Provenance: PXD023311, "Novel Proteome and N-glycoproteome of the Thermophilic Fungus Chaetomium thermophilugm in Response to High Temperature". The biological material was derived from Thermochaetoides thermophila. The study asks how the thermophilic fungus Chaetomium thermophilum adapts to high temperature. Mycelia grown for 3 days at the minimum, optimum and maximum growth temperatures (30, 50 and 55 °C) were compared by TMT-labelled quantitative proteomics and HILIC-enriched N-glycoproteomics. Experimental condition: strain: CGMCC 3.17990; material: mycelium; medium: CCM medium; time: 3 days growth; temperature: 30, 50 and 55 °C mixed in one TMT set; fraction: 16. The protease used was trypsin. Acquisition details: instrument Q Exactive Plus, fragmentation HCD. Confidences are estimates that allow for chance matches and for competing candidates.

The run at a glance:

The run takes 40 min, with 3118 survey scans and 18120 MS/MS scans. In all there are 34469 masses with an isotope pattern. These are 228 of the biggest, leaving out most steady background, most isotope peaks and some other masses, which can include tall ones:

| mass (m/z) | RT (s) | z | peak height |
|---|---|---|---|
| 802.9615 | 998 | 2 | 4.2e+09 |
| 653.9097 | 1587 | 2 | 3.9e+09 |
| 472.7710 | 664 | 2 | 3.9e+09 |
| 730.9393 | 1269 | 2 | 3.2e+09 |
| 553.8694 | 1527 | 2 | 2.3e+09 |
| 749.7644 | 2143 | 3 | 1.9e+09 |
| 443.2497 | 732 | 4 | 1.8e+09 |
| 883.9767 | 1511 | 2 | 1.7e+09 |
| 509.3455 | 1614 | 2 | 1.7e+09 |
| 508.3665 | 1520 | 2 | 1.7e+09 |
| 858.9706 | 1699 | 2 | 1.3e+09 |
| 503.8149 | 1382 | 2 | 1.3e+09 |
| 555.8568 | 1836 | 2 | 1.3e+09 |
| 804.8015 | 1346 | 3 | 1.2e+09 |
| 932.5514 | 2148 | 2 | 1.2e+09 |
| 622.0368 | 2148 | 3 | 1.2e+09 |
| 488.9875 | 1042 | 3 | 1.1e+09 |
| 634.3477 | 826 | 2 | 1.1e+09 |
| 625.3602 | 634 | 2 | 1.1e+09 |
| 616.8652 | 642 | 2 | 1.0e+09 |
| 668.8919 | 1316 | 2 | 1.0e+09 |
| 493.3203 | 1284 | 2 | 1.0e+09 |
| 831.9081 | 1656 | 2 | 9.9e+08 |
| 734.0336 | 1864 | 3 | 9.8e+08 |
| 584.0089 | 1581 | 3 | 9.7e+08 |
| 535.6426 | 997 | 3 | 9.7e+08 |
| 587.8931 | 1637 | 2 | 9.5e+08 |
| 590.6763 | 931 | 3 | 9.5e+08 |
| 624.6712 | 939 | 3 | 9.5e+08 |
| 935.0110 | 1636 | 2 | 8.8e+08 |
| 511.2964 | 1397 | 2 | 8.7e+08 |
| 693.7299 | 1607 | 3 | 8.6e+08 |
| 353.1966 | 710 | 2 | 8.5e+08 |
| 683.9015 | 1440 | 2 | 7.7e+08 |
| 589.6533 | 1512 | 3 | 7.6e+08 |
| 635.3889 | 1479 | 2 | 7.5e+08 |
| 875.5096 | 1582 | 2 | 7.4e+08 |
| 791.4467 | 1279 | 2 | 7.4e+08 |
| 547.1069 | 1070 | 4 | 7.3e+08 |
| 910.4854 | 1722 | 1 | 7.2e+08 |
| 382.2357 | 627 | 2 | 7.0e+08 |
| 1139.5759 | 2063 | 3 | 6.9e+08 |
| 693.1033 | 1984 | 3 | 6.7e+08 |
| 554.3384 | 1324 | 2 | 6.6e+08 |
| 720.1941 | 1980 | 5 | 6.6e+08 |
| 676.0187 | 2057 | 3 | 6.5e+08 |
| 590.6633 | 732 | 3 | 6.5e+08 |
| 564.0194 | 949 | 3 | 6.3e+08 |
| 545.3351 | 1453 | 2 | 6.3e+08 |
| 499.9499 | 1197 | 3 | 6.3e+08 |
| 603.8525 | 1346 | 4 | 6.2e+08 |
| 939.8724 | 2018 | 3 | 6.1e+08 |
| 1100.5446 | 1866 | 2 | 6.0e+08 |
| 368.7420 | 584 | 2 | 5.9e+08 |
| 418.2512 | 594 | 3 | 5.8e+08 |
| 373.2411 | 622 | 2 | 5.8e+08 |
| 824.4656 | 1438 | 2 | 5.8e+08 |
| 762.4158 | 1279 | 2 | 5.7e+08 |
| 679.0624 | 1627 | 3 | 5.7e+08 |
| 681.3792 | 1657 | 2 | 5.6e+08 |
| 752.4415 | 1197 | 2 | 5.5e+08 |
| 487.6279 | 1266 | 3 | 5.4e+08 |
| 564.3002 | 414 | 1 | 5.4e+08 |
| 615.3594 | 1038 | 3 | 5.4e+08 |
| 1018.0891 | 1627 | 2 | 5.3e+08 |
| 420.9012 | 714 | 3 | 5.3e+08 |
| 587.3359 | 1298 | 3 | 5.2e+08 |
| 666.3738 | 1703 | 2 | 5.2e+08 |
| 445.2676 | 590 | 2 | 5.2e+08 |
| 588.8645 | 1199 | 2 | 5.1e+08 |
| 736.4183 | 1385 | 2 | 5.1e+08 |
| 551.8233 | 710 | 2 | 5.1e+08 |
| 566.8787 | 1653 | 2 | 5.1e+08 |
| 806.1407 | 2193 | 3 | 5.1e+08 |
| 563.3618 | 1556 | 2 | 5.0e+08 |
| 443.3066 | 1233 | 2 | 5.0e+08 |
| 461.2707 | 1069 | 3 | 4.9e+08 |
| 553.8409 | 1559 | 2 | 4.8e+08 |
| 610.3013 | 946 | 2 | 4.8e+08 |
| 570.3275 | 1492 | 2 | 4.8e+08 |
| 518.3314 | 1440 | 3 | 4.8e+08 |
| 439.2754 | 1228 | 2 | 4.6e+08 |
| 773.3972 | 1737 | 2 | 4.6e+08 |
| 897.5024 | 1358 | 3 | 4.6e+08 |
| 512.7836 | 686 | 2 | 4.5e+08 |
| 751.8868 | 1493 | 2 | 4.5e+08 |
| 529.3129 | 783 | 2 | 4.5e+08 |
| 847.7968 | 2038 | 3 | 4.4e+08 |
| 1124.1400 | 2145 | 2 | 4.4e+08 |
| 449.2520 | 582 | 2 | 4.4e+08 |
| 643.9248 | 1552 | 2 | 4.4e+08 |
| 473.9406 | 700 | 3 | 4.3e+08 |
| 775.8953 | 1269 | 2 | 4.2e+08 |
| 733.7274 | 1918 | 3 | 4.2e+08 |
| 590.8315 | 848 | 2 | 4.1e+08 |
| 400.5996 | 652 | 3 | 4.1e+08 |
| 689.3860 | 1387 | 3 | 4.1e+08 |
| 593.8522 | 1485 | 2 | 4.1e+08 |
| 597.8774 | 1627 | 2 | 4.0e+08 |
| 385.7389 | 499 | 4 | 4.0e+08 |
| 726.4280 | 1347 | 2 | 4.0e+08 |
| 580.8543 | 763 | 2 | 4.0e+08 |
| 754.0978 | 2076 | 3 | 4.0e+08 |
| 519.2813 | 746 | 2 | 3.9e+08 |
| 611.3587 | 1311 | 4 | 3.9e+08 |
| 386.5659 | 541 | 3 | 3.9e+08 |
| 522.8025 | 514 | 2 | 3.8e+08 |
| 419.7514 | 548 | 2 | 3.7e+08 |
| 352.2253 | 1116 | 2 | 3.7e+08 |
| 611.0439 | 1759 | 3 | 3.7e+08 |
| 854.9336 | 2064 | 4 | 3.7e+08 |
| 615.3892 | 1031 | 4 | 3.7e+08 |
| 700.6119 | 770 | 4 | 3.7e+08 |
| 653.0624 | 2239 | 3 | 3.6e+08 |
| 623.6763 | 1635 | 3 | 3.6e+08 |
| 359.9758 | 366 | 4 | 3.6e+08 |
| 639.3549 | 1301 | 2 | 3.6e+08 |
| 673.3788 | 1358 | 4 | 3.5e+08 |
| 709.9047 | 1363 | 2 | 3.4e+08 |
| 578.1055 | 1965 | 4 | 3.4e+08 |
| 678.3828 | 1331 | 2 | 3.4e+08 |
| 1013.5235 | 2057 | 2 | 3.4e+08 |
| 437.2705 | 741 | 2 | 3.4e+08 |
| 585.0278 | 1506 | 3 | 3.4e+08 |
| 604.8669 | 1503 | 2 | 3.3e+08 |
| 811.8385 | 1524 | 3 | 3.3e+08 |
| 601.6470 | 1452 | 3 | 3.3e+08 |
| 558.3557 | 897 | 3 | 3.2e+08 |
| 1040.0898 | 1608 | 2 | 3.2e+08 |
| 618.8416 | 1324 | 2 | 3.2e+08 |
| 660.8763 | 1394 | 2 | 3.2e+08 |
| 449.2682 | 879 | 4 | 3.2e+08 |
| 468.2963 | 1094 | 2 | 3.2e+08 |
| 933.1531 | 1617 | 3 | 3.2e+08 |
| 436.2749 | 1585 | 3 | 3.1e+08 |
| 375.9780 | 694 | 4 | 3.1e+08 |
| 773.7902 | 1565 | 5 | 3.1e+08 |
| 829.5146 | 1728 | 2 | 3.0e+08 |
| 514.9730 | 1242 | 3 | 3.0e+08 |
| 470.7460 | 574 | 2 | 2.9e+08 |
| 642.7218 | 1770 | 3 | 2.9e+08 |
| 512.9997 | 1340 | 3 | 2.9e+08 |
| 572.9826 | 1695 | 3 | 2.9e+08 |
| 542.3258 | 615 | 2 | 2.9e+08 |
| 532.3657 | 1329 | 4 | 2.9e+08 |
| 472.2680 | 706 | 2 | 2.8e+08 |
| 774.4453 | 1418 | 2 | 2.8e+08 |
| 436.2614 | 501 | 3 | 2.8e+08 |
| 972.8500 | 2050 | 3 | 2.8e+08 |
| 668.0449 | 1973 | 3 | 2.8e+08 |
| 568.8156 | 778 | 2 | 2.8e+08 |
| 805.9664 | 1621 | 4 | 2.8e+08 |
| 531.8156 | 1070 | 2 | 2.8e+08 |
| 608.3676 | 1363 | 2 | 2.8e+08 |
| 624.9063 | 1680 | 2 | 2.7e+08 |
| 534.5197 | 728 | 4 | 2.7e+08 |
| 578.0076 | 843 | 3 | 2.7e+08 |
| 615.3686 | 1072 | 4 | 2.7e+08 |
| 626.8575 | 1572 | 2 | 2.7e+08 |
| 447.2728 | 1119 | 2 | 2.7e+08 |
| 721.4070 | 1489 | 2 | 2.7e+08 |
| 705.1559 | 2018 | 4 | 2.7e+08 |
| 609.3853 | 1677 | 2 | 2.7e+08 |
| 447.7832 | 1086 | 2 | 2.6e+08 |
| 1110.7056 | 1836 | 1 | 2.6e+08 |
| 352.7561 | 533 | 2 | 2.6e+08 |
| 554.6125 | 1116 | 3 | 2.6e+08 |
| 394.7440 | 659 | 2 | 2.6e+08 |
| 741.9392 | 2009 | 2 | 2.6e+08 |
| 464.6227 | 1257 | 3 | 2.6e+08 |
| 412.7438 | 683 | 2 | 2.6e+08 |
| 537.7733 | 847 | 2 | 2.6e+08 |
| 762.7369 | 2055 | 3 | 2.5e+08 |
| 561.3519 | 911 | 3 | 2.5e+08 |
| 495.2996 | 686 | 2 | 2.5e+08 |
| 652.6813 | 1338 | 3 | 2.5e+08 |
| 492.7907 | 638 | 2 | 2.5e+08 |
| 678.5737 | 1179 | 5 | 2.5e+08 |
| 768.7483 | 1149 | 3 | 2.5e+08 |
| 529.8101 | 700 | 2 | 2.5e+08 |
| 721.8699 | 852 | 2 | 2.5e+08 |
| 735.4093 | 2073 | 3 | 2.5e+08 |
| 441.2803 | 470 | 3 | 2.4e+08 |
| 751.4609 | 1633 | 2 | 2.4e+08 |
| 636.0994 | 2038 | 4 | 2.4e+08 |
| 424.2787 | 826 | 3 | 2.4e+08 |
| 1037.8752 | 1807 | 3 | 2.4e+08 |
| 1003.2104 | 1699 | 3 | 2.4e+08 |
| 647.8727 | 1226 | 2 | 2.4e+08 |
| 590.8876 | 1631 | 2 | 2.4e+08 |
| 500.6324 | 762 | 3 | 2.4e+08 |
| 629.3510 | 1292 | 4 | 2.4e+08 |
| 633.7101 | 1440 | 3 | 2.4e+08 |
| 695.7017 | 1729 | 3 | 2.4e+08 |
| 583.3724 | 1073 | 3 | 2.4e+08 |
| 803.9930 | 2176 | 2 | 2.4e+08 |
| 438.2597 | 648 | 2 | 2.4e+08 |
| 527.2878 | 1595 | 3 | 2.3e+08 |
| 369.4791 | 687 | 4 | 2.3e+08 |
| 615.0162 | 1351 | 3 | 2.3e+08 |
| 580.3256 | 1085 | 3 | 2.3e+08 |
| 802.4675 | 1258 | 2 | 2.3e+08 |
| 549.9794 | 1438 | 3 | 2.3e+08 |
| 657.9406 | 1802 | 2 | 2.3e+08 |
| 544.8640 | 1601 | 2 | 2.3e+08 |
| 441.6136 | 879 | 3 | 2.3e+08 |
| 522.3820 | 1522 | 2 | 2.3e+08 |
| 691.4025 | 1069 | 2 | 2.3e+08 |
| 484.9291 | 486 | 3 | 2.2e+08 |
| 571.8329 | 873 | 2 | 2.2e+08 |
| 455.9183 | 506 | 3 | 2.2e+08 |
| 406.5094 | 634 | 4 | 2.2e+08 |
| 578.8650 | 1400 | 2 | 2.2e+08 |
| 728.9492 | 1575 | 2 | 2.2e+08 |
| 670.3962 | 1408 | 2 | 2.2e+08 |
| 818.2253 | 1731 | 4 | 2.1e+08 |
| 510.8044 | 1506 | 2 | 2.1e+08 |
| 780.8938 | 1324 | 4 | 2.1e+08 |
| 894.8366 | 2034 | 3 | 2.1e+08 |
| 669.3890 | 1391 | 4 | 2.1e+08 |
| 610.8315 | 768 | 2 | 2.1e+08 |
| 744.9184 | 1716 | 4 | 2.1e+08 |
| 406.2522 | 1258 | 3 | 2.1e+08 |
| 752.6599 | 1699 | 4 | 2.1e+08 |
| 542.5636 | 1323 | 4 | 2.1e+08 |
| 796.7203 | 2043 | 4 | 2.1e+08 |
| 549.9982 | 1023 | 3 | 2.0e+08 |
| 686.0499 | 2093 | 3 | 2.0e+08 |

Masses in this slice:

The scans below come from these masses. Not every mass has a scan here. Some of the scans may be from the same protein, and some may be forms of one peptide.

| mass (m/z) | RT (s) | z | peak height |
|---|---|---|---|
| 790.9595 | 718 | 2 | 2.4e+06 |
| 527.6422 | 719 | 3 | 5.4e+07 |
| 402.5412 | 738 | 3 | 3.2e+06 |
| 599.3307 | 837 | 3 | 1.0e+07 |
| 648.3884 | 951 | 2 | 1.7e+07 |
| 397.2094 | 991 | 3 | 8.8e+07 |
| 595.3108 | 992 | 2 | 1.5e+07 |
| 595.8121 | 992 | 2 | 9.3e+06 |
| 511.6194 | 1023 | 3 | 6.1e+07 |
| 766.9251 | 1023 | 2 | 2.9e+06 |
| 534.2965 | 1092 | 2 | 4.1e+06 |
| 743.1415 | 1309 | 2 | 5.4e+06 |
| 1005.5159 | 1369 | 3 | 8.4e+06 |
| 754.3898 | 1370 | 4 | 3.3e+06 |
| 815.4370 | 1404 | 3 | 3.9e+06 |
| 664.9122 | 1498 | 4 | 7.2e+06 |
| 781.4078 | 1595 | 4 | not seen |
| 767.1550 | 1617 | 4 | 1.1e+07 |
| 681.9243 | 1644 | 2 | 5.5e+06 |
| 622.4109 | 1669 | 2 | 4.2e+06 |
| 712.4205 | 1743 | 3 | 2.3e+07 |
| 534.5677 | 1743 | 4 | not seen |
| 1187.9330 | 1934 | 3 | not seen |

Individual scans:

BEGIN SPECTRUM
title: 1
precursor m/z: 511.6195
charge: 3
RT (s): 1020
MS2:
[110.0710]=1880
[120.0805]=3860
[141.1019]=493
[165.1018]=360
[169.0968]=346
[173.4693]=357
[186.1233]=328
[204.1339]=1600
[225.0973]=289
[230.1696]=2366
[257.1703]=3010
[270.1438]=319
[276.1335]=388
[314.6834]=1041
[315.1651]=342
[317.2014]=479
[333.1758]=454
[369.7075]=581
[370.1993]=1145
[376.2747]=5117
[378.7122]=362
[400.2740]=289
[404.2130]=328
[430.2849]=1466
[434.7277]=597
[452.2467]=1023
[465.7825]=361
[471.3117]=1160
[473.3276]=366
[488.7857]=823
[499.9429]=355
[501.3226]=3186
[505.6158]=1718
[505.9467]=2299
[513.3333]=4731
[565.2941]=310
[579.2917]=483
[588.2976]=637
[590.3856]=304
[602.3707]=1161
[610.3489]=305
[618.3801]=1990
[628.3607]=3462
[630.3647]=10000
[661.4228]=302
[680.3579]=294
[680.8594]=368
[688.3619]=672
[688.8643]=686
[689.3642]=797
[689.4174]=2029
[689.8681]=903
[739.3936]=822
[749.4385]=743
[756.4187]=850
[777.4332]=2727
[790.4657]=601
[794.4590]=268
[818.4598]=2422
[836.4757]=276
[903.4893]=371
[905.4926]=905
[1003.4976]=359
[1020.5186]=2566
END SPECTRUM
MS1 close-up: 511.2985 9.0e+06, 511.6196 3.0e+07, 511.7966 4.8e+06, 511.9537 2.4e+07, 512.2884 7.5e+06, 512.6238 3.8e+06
Peaks accounted for:
mz,ion
110.07,immonium H
120.08,immonium F
230.17,whole tag
257.17,y2^2
276.13,int FQ
314.68,y3^2
317.20,b1
369.71,y4-H2O^2
370.20,y4-NH3^2
376.27,y1
378.71,y4^2
430.28,b2
452.25,y5^2
473.33,a3
501.32,b3
505.62,prec-H2O^3
505.95,prec-NH3^3
513.33,y2
579.29,b8^2
602.37,a4
610.35,y3-H2O
628.36,y3
630.36,b4
739.39,y4-NH3
749.44,a5
756.42,y4
777.43,b5
903.49,y5
905.49,b6
1003.50,b7-NH3
1020.52,b7
Proposed peptide: [TMT6plex]-SLAEFQDHK[TMT6plex]
Confidence: 0.99

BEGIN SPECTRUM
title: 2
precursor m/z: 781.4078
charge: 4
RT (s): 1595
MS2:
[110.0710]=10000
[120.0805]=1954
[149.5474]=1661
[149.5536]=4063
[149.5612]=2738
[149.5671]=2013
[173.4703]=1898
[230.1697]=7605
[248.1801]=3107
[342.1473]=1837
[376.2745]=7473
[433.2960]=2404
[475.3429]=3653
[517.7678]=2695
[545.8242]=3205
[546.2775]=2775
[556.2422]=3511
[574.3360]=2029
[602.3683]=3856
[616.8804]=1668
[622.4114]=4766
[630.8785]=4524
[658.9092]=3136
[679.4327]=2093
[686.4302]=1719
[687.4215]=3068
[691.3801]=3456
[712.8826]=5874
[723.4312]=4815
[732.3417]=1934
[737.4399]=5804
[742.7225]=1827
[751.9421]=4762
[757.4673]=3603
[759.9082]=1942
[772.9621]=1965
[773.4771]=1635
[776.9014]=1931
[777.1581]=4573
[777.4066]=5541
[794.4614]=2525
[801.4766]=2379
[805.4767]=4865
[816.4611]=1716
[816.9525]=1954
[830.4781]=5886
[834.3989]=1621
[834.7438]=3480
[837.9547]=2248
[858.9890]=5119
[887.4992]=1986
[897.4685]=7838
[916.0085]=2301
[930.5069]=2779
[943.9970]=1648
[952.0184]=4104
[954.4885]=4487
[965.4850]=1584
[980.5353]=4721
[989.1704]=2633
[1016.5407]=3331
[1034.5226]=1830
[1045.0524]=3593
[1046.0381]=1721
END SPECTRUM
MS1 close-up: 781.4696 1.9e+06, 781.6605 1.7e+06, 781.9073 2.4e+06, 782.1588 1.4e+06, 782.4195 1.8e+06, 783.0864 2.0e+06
Peaks accounted for:
mz,ion
110.07,immonium H
120.08,immonium F
230.17,whole tag
376.27,y1
475.34,y2
517.77,y6^2
545.82,b5^2
602.37,b6^2
622.41,y3
658.91,b7^2
723.43,b8^2
732.34,y9^2
737.44,y4
742.72,b14^3
772.96,b9^2
776.90,prec-H2O^4
777.16,prec-NH3^4
777.41,prec-NH3^4+i
830.48,b10^2
887.50,b11^2
897.47,y5
952.02,b12^2
1034.52,y6
1045.05,b13^2
Proposed peptide: [TMT6plex]-K[TMT6plex]YPWGIIEVDNEE[Carbamidomethyl]HC[Carbamidomethyl]DFVK[TMT6plex]
Confidence: 0.40
Runners-up: [TMT6plex]-K[TMT6plex]YPWGIIEVDNE[Carbamidomethyl]EHC[Carbamidomethyl]DFVK[TMT6plex] 0.15; [TMT6plex]-K[TMT6plex]YPWGIIEVDNEEH[Carbamidomethyl]C[Carbamidomethyl]DFVK[TMT6plex] 0.10; something unlisted 0.35
The site of the modification is ambiguous.

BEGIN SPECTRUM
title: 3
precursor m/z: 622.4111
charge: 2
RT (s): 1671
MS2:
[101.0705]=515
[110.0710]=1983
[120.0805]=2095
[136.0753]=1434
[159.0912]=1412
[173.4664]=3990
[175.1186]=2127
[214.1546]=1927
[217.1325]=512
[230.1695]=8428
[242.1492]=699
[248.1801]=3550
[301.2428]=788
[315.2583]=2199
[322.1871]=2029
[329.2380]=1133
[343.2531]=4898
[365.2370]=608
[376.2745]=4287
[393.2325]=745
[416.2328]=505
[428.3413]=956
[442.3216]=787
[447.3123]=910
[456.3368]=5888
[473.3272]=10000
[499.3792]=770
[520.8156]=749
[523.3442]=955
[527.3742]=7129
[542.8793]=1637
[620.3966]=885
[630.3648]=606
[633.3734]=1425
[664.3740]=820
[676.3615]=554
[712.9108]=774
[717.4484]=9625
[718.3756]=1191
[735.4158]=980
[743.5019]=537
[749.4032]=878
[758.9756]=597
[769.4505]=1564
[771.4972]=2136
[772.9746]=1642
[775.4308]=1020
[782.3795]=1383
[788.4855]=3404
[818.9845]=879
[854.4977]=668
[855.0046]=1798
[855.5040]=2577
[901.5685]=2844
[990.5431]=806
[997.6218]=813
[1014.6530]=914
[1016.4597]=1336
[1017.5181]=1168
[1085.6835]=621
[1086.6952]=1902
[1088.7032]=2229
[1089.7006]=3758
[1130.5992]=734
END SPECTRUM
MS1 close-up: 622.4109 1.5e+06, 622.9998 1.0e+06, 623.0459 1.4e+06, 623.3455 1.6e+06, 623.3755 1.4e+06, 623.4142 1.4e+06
Peaks accounted for:
mz,ion
120.08,immonium F
230.17,whole tag
315.26,a1
343.25,b1
376.27,y1
428.34,a2
456.34,b2
473.33,y2
499.38,a3
527.37,b3
620.40,y3
717.45,y4
743.50,a5
771.50,b5
788.49,y5
901.57,y6
Proposed peptide: [TMT6plex]-LLAPFPK[TMT6plex]
Confidence: 0.99

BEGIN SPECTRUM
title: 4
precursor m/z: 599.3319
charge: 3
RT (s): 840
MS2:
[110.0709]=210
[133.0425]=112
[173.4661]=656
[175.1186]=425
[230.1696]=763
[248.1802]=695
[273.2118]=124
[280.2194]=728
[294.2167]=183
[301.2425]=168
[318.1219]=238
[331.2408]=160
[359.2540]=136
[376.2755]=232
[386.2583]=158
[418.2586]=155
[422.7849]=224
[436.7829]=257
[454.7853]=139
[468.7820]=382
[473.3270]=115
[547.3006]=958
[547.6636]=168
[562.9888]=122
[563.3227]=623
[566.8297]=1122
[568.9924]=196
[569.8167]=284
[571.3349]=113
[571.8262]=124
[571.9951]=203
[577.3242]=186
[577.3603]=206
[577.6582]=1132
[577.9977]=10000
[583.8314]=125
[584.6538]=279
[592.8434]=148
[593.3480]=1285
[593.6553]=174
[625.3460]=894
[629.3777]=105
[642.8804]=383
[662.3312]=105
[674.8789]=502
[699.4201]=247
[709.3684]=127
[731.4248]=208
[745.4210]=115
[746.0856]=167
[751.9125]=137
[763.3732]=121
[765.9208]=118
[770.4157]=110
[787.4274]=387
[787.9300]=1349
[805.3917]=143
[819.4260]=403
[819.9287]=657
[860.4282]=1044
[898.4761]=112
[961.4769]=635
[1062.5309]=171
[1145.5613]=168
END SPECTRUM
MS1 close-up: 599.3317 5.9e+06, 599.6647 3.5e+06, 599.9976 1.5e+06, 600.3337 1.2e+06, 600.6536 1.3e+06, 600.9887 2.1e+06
Peaks accounted for:
mz,ion
133.04,immonium C(cam)
175.12,y1
230.17,whole tag
294.22,b1^2
318.12,y2-NH3
418.26,b3^2
468.78,b4^2
547.30,y4
578.00,prec-CH4SO^3
593.66,prec-NH3^3
625.35,b7^2
662.33,y5
674.88,b8^2
731.42,b9^2
763.37,y6
860.43,y7
961.48,y8
1062.53,y9
1145.56,y10-CH4SO
Proposed peptide: [TMT6plex]-K[TMT6plex]M[Oxidation]TTPTDVLC[Carbamidomethyl]R
Confidence: 0.99

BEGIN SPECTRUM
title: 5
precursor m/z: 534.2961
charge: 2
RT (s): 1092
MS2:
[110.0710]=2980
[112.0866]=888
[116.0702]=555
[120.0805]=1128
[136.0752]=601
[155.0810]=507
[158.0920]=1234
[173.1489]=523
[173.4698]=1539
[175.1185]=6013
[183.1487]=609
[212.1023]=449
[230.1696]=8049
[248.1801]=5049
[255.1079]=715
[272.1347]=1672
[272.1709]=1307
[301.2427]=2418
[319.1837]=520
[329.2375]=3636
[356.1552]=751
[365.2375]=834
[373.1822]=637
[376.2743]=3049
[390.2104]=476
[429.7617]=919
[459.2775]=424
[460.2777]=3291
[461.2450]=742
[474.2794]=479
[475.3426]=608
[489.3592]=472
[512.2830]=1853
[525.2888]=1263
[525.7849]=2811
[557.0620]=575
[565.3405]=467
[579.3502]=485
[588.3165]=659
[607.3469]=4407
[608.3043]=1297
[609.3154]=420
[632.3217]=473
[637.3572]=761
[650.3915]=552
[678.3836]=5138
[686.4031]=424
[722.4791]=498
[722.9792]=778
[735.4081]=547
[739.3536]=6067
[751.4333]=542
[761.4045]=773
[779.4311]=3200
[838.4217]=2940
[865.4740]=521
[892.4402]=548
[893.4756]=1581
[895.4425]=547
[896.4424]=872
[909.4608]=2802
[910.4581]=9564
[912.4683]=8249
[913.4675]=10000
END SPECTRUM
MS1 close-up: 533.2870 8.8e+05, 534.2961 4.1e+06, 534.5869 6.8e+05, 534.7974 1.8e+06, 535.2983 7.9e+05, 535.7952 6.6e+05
Peaks accounted for:
mz,ion
112.09,immonium R-NH3
120.08,immonium F
158.09,y1-NH3
175.12,y1
230.17,whole tag
272.13,y2-NH3
301.24,a1
329.24,b1
373.18,y3-NH3
390.21,y3
460.28,b2
461.25,y4
525.29,prec-H2O^2
525.78,prec-NH3^2
579.35,a3
607.35,b3
650.39,a4
678.38,b4
739.35,y6
751.43,a5
779.43,b5
865.47,a6
893.48,b6
Proposed peptide: [TMT6plex]-VMFATNR
Confidence: 0.98

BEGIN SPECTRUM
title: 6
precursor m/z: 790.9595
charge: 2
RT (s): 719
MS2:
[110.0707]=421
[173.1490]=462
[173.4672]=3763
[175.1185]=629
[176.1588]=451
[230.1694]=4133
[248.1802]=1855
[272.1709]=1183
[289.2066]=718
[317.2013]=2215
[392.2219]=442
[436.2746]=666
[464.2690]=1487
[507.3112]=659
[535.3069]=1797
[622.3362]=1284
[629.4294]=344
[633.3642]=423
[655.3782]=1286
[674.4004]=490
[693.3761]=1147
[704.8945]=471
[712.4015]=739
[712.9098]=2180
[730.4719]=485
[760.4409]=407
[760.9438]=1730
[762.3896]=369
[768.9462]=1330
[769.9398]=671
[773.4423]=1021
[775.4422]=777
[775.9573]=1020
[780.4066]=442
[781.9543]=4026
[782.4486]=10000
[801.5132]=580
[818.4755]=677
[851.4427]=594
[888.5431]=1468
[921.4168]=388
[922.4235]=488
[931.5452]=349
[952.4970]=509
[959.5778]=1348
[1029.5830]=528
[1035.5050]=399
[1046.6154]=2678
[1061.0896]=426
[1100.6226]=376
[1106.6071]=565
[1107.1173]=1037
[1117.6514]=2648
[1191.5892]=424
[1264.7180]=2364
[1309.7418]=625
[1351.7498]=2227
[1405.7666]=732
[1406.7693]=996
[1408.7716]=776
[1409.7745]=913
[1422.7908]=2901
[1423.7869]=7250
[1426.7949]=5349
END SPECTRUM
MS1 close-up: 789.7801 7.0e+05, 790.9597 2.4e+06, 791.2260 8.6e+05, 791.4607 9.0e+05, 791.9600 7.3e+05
Peaks accounted for:
mz,ion
175.12,y1
230.17,whole tag
272.17,y2
289.21,a1
317.20,b1
436.27,a2
464.27,b2
507.31,a3
535.31,b3
622.34,b4
629.43,y3
655.38,b9^2
693.38,b5
730.47,y4
762.39,b6-H2O
780.41,b6
781.95,prec-H2O^2
782.45,prec-NH3^2
801.51,y5
851.44,b7
888.54,y6
952.50,b8
959.58,y7
1029.58,y8-NH3
1046.62,y8
1100.62,y9-NH3
1117.65,y9
1264.72,y10
1309.74,b9
Proposed peptide: [TMT6plex]-SFASASATK[TMT6plex]PR
Confidence: 0.99

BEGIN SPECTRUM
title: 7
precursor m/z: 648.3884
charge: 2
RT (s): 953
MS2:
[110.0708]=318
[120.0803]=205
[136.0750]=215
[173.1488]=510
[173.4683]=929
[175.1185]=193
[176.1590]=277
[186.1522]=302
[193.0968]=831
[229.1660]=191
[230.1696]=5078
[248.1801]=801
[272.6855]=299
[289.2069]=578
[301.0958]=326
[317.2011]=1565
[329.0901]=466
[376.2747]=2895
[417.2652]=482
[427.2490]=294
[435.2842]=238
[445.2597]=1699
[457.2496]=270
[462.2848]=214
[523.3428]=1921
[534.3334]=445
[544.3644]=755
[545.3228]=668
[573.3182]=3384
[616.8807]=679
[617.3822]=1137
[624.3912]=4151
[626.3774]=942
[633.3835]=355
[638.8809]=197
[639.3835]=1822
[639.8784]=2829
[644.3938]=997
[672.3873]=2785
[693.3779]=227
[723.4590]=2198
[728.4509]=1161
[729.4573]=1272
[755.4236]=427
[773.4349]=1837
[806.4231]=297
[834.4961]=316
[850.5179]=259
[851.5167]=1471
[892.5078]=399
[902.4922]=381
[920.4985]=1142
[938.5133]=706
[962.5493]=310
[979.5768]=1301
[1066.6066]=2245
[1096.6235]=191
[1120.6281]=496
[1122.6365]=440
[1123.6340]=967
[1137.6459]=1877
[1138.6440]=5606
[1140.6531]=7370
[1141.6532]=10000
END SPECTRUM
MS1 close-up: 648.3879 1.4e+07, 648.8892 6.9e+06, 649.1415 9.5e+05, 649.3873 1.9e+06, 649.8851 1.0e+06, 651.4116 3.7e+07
Peaks accounted for:
mz,ion
120.08,immonium F
230.17,whole tag
289.21,a1
317.20,b1
376.27,y1
417.27,a2
427.25,b2-H2O
445.26,b2
523.34,y2
545.32,a3
573.32,b3
624.39,y3
639.38,prec-H2O^2
639.88,prec-NH3^2
644.39,a4
672.39,b4
723.46,y4
755.42,b5-H2O
773.43,b5
834.50,y5-NH3
851.52,y5
892.51,a6
902.49,b6-H2O
920.50,b6
962.55,y6-NH3
979.58,y6
Proposed peptide: [TMT6plex]-SQQVTFK[TMT6plex]
Confidence: 0.99

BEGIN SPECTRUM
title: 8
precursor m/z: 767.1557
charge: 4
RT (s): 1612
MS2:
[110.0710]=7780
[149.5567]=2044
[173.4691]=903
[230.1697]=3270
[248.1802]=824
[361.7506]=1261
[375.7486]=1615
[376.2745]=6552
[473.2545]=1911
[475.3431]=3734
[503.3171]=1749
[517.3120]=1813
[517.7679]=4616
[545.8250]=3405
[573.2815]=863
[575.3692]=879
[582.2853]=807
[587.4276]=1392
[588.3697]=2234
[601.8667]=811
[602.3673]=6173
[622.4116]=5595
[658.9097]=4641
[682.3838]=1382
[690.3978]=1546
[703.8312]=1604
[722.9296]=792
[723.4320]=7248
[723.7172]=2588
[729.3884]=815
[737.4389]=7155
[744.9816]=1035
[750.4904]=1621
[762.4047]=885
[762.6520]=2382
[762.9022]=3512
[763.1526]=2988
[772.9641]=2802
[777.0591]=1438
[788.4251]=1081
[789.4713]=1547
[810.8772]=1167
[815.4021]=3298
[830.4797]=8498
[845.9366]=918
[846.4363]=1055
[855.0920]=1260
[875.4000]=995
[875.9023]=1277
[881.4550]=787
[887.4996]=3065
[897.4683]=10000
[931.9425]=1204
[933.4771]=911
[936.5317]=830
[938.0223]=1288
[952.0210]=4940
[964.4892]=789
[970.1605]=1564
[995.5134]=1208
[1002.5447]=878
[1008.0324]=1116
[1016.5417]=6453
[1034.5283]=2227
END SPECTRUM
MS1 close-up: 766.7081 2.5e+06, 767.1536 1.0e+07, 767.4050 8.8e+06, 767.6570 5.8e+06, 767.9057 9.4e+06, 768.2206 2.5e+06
Peaks accounted for:
mz,ion
110.07,immonium H
230.17,whole tag
375.75,b2^2
376.27,y1
475.34,y2
517.31,b4^2
517.77,y6^2
545.83,b5^2
573.28,y7-H2O^2
582.29,y7^2
587.43,b1
602.37,b6^2
622.41,y3
658.91,b7^2
703.83,y9^2
723.43,b8^2
723.72,b14^3
737.44,y4
750.49,b2
762.65,prec-H2O^4
762.90,prec-NH3^4
763.15,prec-NH3^4+i
772.96,b9^2
777.06,b15^3
810.88,y11^2
815.40,b16^3
830.48,b10^2
875.40,y12^2
875.90,y12^2+i
887.50,b11^2
897.47,y5
931.94,y13^2
952.02,b12^2
1008.03,b13-NH3^2
1016.54,b13^2
1034.53,y6
Proposed peptide: [TMT6plex]-K[TMT6plex]YPWGIIEVDNEEHC[Carbamidomethyl]DFVK[TMT6plex]
Confidence: 0.99

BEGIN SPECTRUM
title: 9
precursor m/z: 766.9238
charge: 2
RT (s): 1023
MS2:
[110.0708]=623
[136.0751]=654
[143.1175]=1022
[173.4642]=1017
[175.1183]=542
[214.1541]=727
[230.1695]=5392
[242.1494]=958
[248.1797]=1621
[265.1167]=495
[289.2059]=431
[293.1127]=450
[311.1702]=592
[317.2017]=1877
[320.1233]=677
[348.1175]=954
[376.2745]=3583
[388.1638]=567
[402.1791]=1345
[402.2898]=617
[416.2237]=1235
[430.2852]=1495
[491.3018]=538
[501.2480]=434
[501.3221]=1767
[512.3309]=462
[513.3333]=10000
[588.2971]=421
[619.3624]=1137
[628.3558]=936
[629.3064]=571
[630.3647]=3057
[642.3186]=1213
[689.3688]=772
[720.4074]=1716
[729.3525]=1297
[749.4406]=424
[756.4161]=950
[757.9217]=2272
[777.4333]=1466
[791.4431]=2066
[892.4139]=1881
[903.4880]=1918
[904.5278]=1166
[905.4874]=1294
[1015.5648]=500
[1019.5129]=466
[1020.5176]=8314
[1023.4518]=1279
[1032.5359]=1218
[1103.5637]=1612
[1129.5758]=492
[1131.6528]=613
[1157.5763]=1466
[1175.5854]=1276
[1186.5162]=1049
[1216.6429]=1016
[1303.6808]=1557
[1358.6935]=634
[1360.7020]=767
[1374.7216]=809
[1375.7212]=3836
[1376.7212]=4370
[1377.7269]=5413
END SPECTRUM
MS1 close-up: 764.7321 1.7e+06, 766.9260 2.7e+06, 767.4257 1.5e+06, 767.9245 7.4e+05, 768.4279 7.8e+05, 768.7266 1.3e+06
Same neutral mass as scan 1, at another charge and at about the same time. Shared peaks include scan 1's b5, b6, b7, y1, y2, y3, y4 and y5.
Peaks accounted for:
mz,ion
110.07,immonium H
230.17,whole tag
289.21,a1
317.20,b1
376.27,y1
402.29,a2
430.29,b2
501.32,b3
513.33,y2
628.36,y3
630.36,b4
749.44,a5
756.42,y4
757.92,prec-H2O^2
777.43,b5
903.49,y5
905.49,b6
1020.52,b7
1032.54,y6
1103.56,y7
1129.58,a8
1157.58,b8
1216.64,y8
Proposed peptide: [TMT6plex]-SLAEFQDHK[TMT6plex]
Confidence: 0.99

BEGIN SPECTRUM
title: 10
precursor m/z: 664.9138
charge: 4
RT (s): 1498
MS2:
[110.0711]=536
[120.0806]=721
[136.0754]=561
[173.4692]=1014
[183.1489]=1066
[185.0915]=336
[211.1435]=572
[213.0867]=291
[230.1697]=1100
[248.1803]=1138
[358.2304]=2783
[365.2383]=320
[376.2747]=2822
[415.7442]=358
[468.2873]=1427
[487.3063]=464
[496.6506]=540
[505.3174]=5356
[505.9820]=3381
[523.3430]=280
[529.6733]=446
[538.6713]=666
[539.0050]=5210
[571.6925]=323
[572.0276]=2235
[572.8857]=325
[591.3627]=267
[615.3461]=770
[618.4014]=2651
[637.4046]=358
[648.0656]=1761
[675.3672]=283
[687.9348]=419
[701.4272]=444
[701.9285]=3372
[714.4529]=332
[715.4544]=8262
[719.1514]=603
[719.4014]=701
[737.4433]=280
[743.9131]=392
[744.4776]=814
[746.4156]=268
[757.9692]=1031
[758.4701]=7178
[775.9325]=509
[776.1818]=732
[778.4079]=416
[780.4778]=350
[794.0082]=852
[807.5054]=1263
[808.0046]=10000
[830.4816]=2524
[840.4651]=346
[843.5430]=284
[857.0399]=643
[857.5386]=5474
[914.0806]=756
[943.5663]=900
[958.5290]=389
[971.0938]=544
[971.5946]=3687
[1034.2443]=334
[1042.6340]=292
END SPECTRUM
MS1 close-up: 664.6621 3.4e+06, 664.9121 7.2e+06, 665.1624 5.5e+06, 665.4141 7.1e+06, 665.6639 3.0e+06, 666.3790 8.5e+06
Peaks accounted for:
mz,ion
183.15,int PL-CO
185.09,int DP-CO
211.14,int PL
213.09,int DP
230.17,whole tag
358.23,y4^2
376.27,y1
415.74,y5^2
468.29,b6^3
487.31,y2-H2O
505.32,y2
505.98,b7^3
539.01,b8^3
572.03,b9^3
572.89,b4^2
618.40,y3
637.40,b5^2
648.07,b11^3
701.93,b6^2
715.45,y4
758.47,b7^2
808.00,b8^2
830.48,y5
857.54,b9^2
914.08,b10^2
943.57,y6
971.59,b11^2
1042.63,y7
Proposed peptide: [TMT6plex]-K[TMT6plex]K[TMT6plex]AEEELVVIDPLEK[TMT6plex]
Confidence: 0.99

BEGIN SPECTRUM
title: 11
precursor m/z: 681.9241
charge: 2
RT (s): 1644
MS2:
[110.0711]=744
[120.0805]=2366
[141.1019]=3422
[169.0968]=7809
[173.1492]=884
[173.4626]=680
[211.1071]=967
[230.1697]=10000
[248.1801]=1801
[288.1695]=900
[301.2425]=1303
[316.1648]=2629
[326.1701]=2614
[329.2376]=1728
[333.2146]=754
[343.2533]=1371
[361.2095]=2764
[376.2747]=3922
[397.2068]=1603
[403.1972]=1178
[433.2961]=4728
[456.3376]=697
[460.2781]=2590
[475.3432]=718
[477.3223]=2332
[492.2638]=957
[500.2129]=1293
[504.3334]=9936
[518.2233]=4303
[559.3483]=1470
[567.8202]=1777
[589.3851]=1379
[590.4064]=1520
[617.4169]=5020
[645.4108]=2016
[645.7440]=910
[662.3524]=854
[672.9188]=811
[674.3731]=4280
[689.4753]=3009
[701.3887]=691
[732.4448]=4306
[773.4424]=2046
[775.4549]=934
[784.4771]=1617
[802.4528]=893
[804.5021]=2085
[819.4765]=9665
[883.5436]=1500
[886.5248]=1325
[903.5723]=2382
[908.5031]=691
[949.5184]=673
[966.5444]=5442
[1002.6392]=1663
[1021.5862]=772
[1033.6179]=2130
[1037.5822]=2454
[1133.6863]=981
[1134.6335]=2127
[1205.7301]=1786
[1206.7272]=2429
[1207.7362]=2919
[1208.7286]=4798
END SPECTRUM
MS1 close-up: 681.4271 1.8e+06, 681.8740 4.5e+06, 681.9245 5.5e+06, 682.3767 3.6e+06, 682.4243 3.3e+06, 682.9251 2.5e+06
Peaks accounted for:
mz,ion
230.17,whole tag
333.21,a1
361.21,b1
376.27,y1
460.28,b2
477.32,y2
559.35,b3
590.41,y3
672.92,prec-H2O^2
674.37,b4
689.48,y4
773.44,b5
804.50,y5
886.52,b6
903.57,y6
1002.64,y7
Proposed peptide: [TMT6plex]-MVVDVLTK[TMT6plex]
Confidence: 0.99
Probably co-isolated: [TMT6plex]-ILGFDNVK[TMT6plex]/2 at m/z 682.42, with b2 456.34, y2 475.34, y3 589.39, b5 775.45, y6 908.50, y7 1021.59

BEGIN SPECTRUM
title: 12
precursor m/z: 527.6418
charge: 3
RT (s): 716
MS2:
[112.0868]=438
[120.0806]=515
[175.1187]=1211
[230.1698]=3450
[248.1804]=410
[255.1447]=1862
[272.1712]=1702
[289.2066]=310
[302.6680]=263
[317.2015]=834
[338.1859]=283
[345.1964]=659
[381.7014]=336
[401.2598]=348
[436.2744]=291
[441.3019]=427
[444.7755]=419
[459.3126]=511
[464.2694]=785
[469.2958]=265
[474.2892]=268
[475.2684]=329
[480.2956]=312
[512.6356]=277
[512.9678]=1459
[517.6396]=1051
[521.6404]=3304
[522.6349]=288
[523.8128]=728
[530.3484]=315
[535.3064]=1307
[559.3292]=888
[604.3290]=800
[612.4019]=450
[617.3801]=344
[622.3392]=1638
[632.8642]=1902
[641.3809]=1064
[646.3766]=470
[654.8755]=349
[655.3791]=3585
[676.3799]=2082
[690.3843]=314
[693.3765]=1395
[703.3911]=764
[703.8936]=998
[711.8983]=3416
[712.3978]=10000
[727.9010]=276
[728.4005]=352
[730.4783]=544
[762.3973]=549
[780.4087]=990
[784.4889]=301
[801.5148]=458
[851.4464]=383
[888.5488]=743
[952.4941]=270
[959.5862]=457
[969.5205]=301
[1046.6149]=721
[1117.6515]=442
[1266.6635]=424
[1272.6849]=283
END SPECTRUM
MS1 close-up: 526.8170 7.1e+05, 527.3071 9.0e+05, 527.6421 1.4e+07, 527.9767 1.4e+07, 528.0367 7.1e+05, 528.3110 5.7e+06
Same neutral mass as scan 6, at another charge and at about the same time. Shared peaks include that scan's y1, y2, y4, y5, y6, y7, y8 and y9.
Peaks accounted for:
mz,ion
112.09,immonium R-NH3
120.08,immonium F
175.12,y1
230.17,whole tag
255.14,y2-NH3
272.17,y2
289.21,a1
317.20,b1
401.26,y5^2
436.27,a2
441.30,int TK[TMT6plex]-H2O
444.78,y6^2
459.31,int TK[TMT6plex]
464.27,b2
480.30,y7^2
521.64,prec-H2O^3
523.81,y8^2
530.35,int ATK[TMT6plex]
535.31,b3
559.33,y9^2
604.33,b4-H2O
612.40,y3-NH3
617.38,int SATK[TMT6plex]
622.34,b4
632.86,y10^2
646.38,b9-H2O^2
655.38,b9^2
693.38,b5
730.48,y4
762.40,b6-H2O
780.41,b6
784.49,y5-NH3
801.51,y5
851.45,b7
888.55,y6
952.49,b8
959.59,y7
1046.61,y8
1117.65,y9
Proposed peptide: [TMT6plex]-SFASASATK[TMT6plex]PR
Confidence: 0.99

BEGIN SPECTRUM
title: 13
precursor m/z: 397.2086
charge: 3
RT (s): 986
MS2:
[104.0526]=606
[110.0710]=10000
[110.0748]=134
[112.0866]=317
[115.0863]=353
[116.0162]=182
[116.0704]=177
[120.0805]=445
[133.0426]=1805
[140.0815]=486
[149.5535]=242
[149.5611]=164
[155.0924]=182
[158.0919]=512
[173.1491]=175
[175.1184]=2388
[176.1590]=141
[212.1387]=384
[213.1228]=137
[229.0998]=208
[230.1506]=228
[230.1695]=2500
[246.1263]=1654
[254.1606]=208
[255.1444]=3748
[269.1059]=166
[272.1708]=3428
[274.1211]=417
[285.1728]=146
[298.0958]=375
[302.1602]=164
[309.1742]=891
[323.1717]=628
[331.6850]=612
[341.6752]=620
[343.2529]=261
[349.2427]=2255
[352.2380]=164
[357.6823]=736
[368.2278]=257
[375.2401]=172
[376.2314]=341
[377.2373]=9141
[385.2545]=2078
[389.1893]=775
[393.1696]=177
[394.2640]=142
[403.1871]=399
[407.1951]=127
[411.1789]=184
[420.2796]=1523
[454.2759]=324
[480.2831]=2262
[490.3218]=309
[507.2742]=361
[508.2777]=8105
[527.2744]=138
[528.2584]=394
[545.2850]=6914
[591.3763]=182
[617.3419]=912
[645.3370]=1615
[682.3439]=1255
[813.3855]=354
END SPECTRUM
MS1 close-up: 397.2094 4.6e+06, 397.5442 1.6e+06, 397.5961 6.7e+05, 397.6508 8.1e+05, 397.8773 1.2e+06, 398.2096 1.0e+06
Peaks accounted for:
mz,ion
104.05,immonium M
110.07,immonium H
112.09,immonium R-NH3
120.08,immonium F
133.04,immonium C(cam)
158.09,y1-NH3
175.12,y1
230.17,whole tag
246.13,int C[Carbamidomethyl]L-CO
254.16,y2-H2O
255.14,y2-NH3
269.11,int MH
272.17,y2
274.12,int C[Carbamidomethyl]L
298.10,int HC[Carbamidomethyl]
323.17,b3^2
341.68,y5^2
349.24,a1
368.23,y3-NH3
377.24,b1
385.25,y3
403.19,b4^2
407.20,y6^2
411.18,int HC[Carbamidomethyl]L
480.28,a2
508.28,b2
527.27,y4-H2O
528.26,y4-NH3
545.29,y4
617.34,a3
645.34,b3
682.34,y5
813.39,y6
Proposed peptide: [TMT6plex]-FMHC[Carbamidomethyl]LPR
Confidence: 0.99

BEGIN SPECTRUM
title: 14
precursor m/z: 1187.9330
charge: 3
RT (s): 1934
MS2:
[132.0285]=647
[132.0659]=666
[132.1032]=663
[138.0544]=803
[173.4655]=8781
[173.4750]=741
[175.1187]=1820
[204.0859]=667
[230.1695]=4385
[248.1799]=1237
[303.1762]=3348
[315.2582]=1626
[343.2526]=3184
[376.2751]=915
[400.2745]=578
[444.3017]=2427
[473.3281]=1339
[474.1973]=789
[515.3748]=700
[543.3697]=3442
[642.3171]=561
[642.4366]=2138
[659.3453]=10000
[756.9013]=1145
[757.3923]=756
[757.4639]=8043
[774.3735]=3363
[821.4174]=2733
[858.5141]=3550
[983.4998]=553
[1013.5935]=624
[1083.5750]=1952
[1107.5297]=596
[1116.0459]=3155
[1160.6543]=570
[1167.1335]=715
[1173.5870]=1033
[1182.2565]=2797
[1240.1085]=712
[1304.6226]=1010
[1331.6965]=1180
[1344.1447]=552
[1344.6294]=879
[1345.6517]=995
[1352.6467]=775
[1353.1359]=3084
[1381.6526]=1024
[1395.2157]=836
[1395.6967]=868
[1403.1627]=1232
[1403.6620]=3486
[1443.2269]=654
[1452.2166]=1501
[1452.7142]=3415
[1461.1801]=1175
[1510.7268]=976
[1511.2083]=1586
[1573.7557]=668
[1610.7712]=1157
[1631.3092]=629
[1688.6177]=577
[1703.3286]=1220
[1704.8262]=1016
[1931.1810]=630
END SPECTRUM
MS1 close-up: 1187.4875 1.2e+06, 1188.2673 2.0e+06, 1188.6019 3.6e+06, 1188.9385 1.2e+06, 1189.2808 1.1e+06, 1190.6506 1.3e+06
Peaks accounted for:
mz,ion
175.12,y1
230.17,whole tag
303.18,y2
315.26,a1
343.25,b1
444.30,b2
474.20,int PGFGD
515.37,a3
543.37,b3
642.32,y5-NH3
642.44,b4
659.35,y5
756.90,y12^2
757.46,b5
774.37,y6
821.42,y13^2
858.51,b6
1083.58,y9
1107.53,y18-NH3^2
1116.05,y18^2
1182.26,prec-NH3^3
1240.11,b20^2
1331.70,b11
1352.65,y23^2
1403.16,y24^2
1403.66,y24^2+i
1443.23,b24-H2O^2
1452.22,b24^2
1452.71,b24^2+i
Proposed peptide: [TMT6plex]-LTVVDTPGFGDFVNNDESWRPIVDNIEQR
Confidence: 0.99

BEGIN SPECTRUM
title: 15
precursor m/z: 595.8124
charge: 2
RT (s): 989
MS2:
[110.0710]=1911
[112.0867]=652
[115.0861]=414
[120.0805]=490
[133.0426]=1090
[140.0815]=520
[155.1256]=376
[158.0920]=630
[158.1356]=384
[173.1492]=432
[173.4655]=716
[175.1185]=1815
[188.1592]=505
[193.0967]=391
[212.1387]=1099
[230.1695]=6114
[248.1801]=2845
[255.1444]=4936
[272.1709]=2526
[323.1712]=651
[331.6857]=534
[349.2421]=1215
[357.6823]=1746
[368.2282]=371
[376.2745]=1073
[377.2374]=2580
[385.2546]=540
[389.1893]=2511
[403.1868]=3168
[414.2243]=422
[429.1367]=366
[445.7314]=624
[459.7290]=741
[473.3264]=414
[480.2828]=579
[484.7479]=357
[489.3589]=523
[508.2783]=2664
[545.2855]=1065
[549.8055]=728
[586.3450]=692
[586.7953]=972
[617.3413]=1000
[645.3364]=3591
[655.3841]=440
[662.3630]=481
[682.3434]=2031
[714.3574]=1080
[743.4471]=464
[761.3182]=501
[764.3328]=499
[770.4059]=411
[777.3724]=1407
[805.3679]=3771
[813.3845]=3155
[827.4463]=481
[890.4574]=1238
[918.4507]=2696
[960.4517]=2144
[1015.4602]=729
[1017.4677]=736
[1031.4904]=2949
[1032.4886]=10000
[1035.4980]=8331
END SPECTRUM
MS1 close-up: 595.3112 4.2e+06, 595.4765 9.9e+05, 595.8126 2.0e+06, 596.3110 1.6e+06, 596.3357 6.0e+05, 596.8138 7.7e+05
Peaks accounted for:
mz,ion
110.07,immonium H
112.09,immonium R-NH3
120.08,immonium F
133.04,immonium C(cam)
158.09,y1-NH3
175.12,y1
230.17,whole tag
255.14,y2-NH3
272.17,y2
349.24,a1
368.23,y3-NH3
377.24,b1
385.25,y3
403.19,b4^2
429.14,int MHC[Carbamidomethyl]
459.73,b5^2
480.28,a2
508.28,b2
545.29,y4
586.80,prec-NH3^2
617.34,a3
645.34,b3
682.34,y5
777.37,a4
805.37,b4
813.38,y6
890.46,a5
918.45,b5
Proposed peptide: [TMT6plex]-FMHC[Carbamidomethyl]LPR with an M+1 precursor
Confidence: 0.99

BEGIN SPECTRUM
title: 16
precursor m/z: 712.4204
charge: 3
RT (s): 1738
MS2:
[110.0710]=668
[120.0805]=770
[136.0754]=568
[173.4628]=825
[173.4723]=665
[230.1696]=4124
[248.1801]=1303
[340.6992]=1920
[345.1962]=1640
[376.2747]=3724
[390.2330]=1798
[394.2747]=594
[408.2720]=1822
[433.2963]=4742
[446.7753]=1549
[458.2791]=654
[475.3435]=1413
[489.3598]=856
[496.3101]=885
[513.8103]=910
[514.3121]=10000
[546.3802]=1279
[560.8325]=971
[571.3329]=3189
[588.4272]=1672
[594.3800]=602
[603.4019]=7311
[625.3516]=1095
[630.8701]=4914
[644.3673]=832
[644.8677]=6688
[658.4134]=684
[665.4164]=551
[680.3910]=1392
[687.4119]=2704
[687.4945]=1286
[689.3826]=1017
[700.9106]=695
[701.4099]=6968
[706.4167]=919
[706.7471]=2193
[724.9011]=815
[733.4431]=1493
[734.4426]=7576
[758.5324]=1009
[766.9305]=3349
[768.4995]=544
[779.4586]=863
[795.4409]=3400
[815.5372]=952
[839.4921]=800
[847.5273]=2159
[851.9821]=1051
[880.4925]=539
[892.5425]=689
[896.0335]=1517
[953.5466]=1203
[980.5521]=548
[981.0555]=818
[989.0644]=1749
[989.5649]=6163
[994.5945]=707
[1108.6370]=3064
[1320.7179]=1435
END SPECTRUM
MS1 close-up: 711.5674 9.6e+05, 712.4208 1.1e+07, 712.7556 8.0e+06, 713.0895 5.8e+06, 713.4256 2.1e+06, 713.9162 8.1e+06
Peaks accounted for:
mz,ion
120.08,immonium F
230.17,whole tag
345.20,b1
376.27,y1
408.27,b3^2
433.30,y2
458.28,b2
514.31,b5^2
546.38,y3
571.33,b6^2
603.40,y4
644.87,b7^2
701.41,b8^2
706.42,prec-H2O^3
706.75,prec-NH3^3
734.44,y5
766.93,b9^2
795.44,b10^2
815.54,b3
839.49,y11^2
847.53,y6
851.98,b11^2
880.49,b12^2
896.03,y12^2
994.59,y7
1108.64,y8
1320.72,y10
Proposed peptide: [TMT6plex]-DIK[TMT6plex]PDNFLMGIGK[TMT6plex]
Confidence: 0.99

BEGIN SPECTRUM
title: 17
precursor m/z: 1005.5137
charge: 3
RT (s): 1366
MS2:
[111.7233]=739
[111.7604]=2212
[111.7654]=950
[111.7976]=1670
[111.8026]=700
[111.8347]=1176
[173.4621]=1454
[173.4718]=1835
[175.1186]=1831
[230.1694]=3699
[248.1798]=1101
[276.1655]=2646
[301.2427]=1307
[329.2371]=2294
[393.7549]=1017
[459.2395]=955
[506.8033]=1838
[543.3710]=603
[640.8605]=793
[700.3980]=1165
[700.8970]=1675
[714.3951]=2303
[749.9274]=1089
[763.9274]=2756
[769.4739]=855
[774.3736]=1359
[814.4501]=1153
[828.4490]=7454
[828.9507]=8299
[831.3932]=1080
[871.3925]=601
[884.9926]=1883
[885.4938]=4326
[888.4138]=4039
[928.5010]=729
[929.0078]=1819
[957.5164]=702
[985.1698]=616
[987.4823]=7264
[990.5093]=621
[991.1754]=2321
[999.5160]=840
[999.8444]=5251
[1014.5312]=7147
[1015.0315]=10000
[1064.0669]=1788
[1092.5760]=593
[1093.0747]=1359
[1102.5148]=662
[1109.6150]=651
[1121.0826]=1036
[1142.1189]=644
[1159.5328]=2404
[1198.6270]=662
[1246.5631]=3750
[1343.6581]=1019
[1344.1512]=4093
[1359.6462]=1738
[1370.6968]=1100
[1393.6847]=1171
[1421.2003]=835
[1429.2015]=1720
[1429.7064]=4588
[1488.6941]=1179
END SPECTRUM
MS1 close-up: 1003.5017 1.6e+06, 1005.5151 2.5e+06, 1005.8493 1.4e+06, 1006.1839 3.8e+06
Peaks accounted for:
mz,ion
175.12,y1
230.17,whole tag
276.17,y2
301.24,a1
329.24,b1
393.75,b5^2
506.80,b7^2
543.37,b3
640.86,b11^2
714.40,b12^2
763.93,b13^2
769.47,b5-NH3
774.37,y7
828.45,b14^2
828.95,b14^2+i
831.39,y8
871.39,y9-NH3
884.99,b15^2
888.41,y9
928.50,b16^2
987.48,y10
999.52,prec-H2O^3
999.84,prec-NH3^3
1014.53,b18^2
1015.03,b18^2+i
1064.07,b19^2
1092.58,b20^2
1093.07,b20^2+i
1102.51,y11
1109.62,b9-NH3
1121.08,b21^2
1159.53,y12
1246.56,y13
1343.66,y27^2
1359.65,y14
1488.69,y15
Proposed peptide: [TMT6plex]-VTLSRPEGGPGFVEISGDVGGPGTNETR
Confidence: 0.99

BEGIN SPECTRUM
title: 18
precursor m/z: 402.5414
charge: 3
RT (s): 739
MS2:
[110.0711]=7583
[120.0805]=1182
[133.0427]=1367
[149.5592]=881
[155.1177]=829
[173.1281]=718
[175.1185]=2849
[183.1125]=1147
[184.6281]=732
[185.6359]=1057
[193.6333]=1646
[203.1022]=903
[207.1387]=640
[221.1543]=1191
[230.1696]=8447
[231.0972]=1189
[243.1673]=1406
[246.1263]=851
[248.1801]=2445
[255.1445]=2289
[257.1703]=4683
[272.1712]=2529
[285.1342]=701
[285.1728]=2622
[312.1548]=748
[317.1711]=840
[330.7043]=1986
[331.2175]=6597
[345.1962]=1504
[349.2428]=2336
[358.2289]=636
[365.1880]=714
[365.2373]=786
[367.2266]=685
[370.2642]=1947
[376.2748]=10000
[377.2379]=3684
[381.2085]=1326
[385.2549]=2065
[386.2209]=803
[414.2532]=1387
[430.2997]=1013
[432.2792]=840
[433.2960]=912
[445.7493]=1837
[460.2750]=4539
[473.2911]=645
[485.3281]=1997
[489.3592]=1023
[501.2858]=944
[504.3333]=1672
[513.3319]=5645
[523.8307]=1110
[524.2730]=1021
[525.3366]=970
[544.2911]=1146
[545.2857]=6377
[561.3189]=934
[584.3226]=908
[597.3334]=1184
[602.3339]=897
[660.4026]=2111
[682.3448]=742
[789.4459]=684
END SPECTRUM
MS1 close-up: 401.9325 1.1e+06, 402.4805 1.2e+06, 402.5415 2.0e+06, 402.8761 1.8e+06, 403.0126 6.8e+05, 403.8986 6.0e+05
Against scan 13, the neutral mass is about 16.00 Da heavier. Recurring here: scan 13's b1, y1, y2, y3, y4 and y5. Moved by the same mass: that scan's b2 to 524.27.
Peaks accounted for:
mz,ion
110.07,immonium H
120.08,immonium F
133.04,immonium C(cam)
175.12,y1
230.17,whole tag
255.14,y2-NH3
272.17,y2
349.24,a1
377.24,b1
381.21,prec-CH4SO^3
385.25,y3
460.28,b2-CH4SO
524.27,b2
545.29,y4
597.33,b3-CH4SO
682.34,y5
Proposed peptide: [TMT6plex]-FM[Oxidation]HC[Carbamidomethyl]LPR
Confidence: 0.99

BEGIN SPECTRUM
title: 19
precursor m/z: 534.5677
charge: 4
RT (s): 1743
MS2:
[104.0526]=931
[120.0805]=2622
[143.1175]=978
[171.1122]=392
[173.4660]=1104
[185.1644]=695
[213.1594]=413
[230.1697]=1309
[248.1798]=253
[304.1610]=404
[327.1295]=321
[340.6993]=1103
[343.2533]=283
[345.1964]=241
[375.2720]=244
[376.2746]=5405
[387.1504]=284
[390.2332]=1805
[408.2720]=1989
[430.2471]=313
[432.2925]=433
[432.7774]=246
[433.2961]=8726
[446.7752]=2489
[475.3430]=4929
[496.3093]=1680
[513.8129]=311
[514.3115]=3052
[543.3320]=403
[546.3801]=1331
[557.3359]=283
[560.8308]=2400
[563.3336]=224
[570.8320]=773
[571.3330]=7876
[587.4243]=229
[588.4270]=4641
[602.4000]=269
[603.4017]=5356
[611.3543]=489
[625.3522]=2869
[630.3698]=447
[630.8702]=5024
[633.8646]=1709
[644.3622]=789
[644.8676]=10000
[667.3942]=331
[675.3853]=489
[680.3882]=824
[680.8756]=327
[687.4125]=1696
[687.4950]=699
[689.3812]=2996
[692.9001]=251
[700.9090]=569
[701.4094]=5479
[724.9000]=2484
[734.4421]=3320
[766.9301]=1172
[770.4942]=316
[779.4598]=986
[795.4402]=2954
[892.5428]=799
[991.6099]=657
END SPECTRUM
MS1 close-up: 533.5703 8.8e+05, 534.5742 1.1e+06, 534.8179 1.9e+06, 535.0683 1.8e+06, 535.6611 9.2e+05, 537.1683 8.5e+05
Same neutral mass as scan 16, in a different charge state and at about the same time. The peaks in common include that scan's b8^2, b9^2, b10^2, y1, y2, y3, y4 and y5.
Peaks accounted for:
mz,ion
104.05,immonium M
120.08,immonium F
143.12,int GI-CO
171.11,int GI
230.17,whole tag
327.13,int PDN
345.20,b1
376.27,y1
408.27,b3^2
433.30,y2
514.31,b5^2
546.38,y3
571.33,b6^2
603.40,y4
644.87,b7^2
692.90,b8-NH3^2
701.41,b8^2
734.44,y5
766.93,b9^2
795.44,b10^2
Proposed peptide: [TMT6plex]-DIK[TMT6plex]PDNFLMGIGK[TMT6plex]
Confidence: 0.99
Probably co-isolated: [TMT6plex]-ALEHVLVEEQAVLVK[TMT6plex]/4 at m/z 534.57, with y2 475.34, b3 543.33, y3 588.43, b4 680.39, y4 687.50, b5 779.46, b6 892.54, b7 991.61

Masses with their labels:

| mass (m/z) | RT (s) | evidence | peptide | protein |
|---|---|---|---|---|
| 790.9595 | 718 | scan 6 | [TMT6plex]-SFASASATK[TMT6plex]PR | Ornithine carbamoyltransferase, mitochondrial (G0S045) |
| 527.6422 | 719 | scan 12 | [TMT6plex]-SFASASATK[TMT6plex]PR | Ornithine carbamoyltransferase, mitochondrial (G0S045) |
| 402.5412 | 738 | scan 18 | [TMT6plex]-FM[Oxidation]HC[Carbamidomethyl]LPR | Ornithine carbamoyltransferase, mitochondrial (G0S045) |
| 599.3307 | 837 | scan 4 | [TMT6plex]-K[TMT6plex]M[Oxidation]TTPTDVLC[Carbamidomethyl]R | non-specific serine/threonine protein kinase (G0RZX2) |
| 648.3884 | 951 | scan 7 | [TMT6plex]-SQQVTFK[TMT6plex] | Protein CSN12 homolog (G0SCE3) |
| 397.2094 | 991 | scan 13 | [TMT6plex]-FMHC[Carbamidomethyl]LPR | Ornithine carbamoyltransferase, mitochondrial (G0S045) |
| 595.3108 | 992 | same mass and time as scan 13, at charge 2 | [TMT6plex]-FMHC[Carbamidomethyl]LPR | Ornithine carbamoyltransferase, mitochondrial (G0S045) |
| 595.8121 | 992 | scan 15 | [TMT6plex]-FMHC[Carbamidomethyl]LPR with an M+1 precursor | Ornithine carbamoyltransferase, mitochondrial (G0S045) |
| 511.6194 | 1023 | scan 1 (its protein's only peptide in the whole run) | [TMT6plex]-SLAEFQDHK[TMT6plex] | Coatomer subunit beta (G0S6G7) (rests on one peptide) |
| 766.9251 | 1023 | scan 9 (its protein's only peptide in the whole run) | [TMT6plex]-SLAEFQDHK[TMT6plex] | Coatomer subunit beta (G0S6G7) (rests on one peptide) |
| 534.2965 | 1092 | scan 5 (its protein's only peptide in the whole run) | [TMT6plex]-VMFATNR | 26S proteasome regulatory subunit 7 homolog (G0SBR1) (rests on one peptide) |
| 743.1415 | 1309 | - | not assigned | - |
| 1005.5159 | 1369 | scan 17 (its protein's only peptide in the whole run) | [TMT6plex]-VTLSRPEGGPGFVEISGDVGGPGTNETR | DUF676 domain-containing protein (G0SAL8) (rests on one peptide) |
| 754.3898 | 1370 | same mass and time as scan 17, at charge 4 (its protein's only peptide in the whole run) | [TMT6plex]-VTLSRPEGGPGFVEISGDVGGPGTNETR | DUF676 domain-containing protein (G0SAL8) (rests on one peptide) |
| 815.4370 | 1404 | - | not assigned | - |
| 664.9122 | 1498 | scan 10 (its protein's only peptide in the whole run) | [TMT6plex]-K[TMT6plex]K[TMT6plex]AEEELVVIDPLEK[TMT6plex] | peptidylprolyl isomerase (G0RY38) (rests on one peptide) |
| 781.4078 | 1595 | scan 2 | [TMT6plex]-K[TMT6plex]YPWGIIEVDNEE[Carbamidomethyl]HC[Carbamidomethyl]DFVK[TMT6plex] (only a guess) | Septin-like protein (G0S572), if the peptide is right |
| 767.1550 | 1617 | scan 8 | [TMT6plex]-K[TMT6plex]YPWGIIEVDNEEHC[Carbamidomethyl]DFVK[TMT6plex] | Septin-like protein (G0S572) |
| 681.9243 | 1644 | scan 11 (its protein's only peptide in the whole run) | [TMT6plex]-MVVDVLTK[TMT6plex] | Amidohydrolase 3 domain-containing protein (G0SC11) (rests on one peptide) |
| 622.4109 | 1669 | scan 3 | [TMT6plex]-LLAPFPK[TMT6plex] | Protein CSN12 homolog (G0SCE3) |
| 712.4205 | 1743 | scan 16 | [TMT6plex]-DIK[TMT6plex]PDNFLMGIGK[TMT6plex] | non-specific serine/threonine protein kinase (G0RZX2) |
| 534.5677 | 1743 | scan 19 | [TMT6plex]-DIK[TMT6plex]PDNFLMGIGK[TMT6plex] | non-specific serine/threonine protein kinase (G0RZX2) |
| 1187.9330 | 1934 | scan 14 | [TMT6plex]-LTVVDTPGFGDFVNNDESWRPIVDNIEQR | Septin-like protein (G0S572) |

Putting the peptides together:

- Scans 3 and 7: 2 peptides of Protein CSN12 homolog (CTHT_0056910, G0SCE3, Chaetomium thermophilum). These scans cover residues 233-239 and 297-303 of its 439 residues.
- Scans 4, 16 and 19: 2 peptides of non-specific serine/threonine protein kinase (CTHT_0007940, G0RZX2, Chaetomium thermophilum). These scans cover residues 139-151 and 243-253 of its 389 residues.
- Scans 6, 12, 13, 15 and 18: 2 peptides of Ornithine carbamoyltransferase, mitochondrial (CTHT_0008700, G0S045, Chaetomium thermophilum). These scans cover residues 20-30 and 312-318 of its 361 residues.
- Scans 8 and 14: 2 peptides of Septin-like protein (CTHT_0032480, G0S572, Chaetomium thermophilum). These scans cover residues 268-296 and 428-446 of its 580 residues. Scan 2 may belong here too.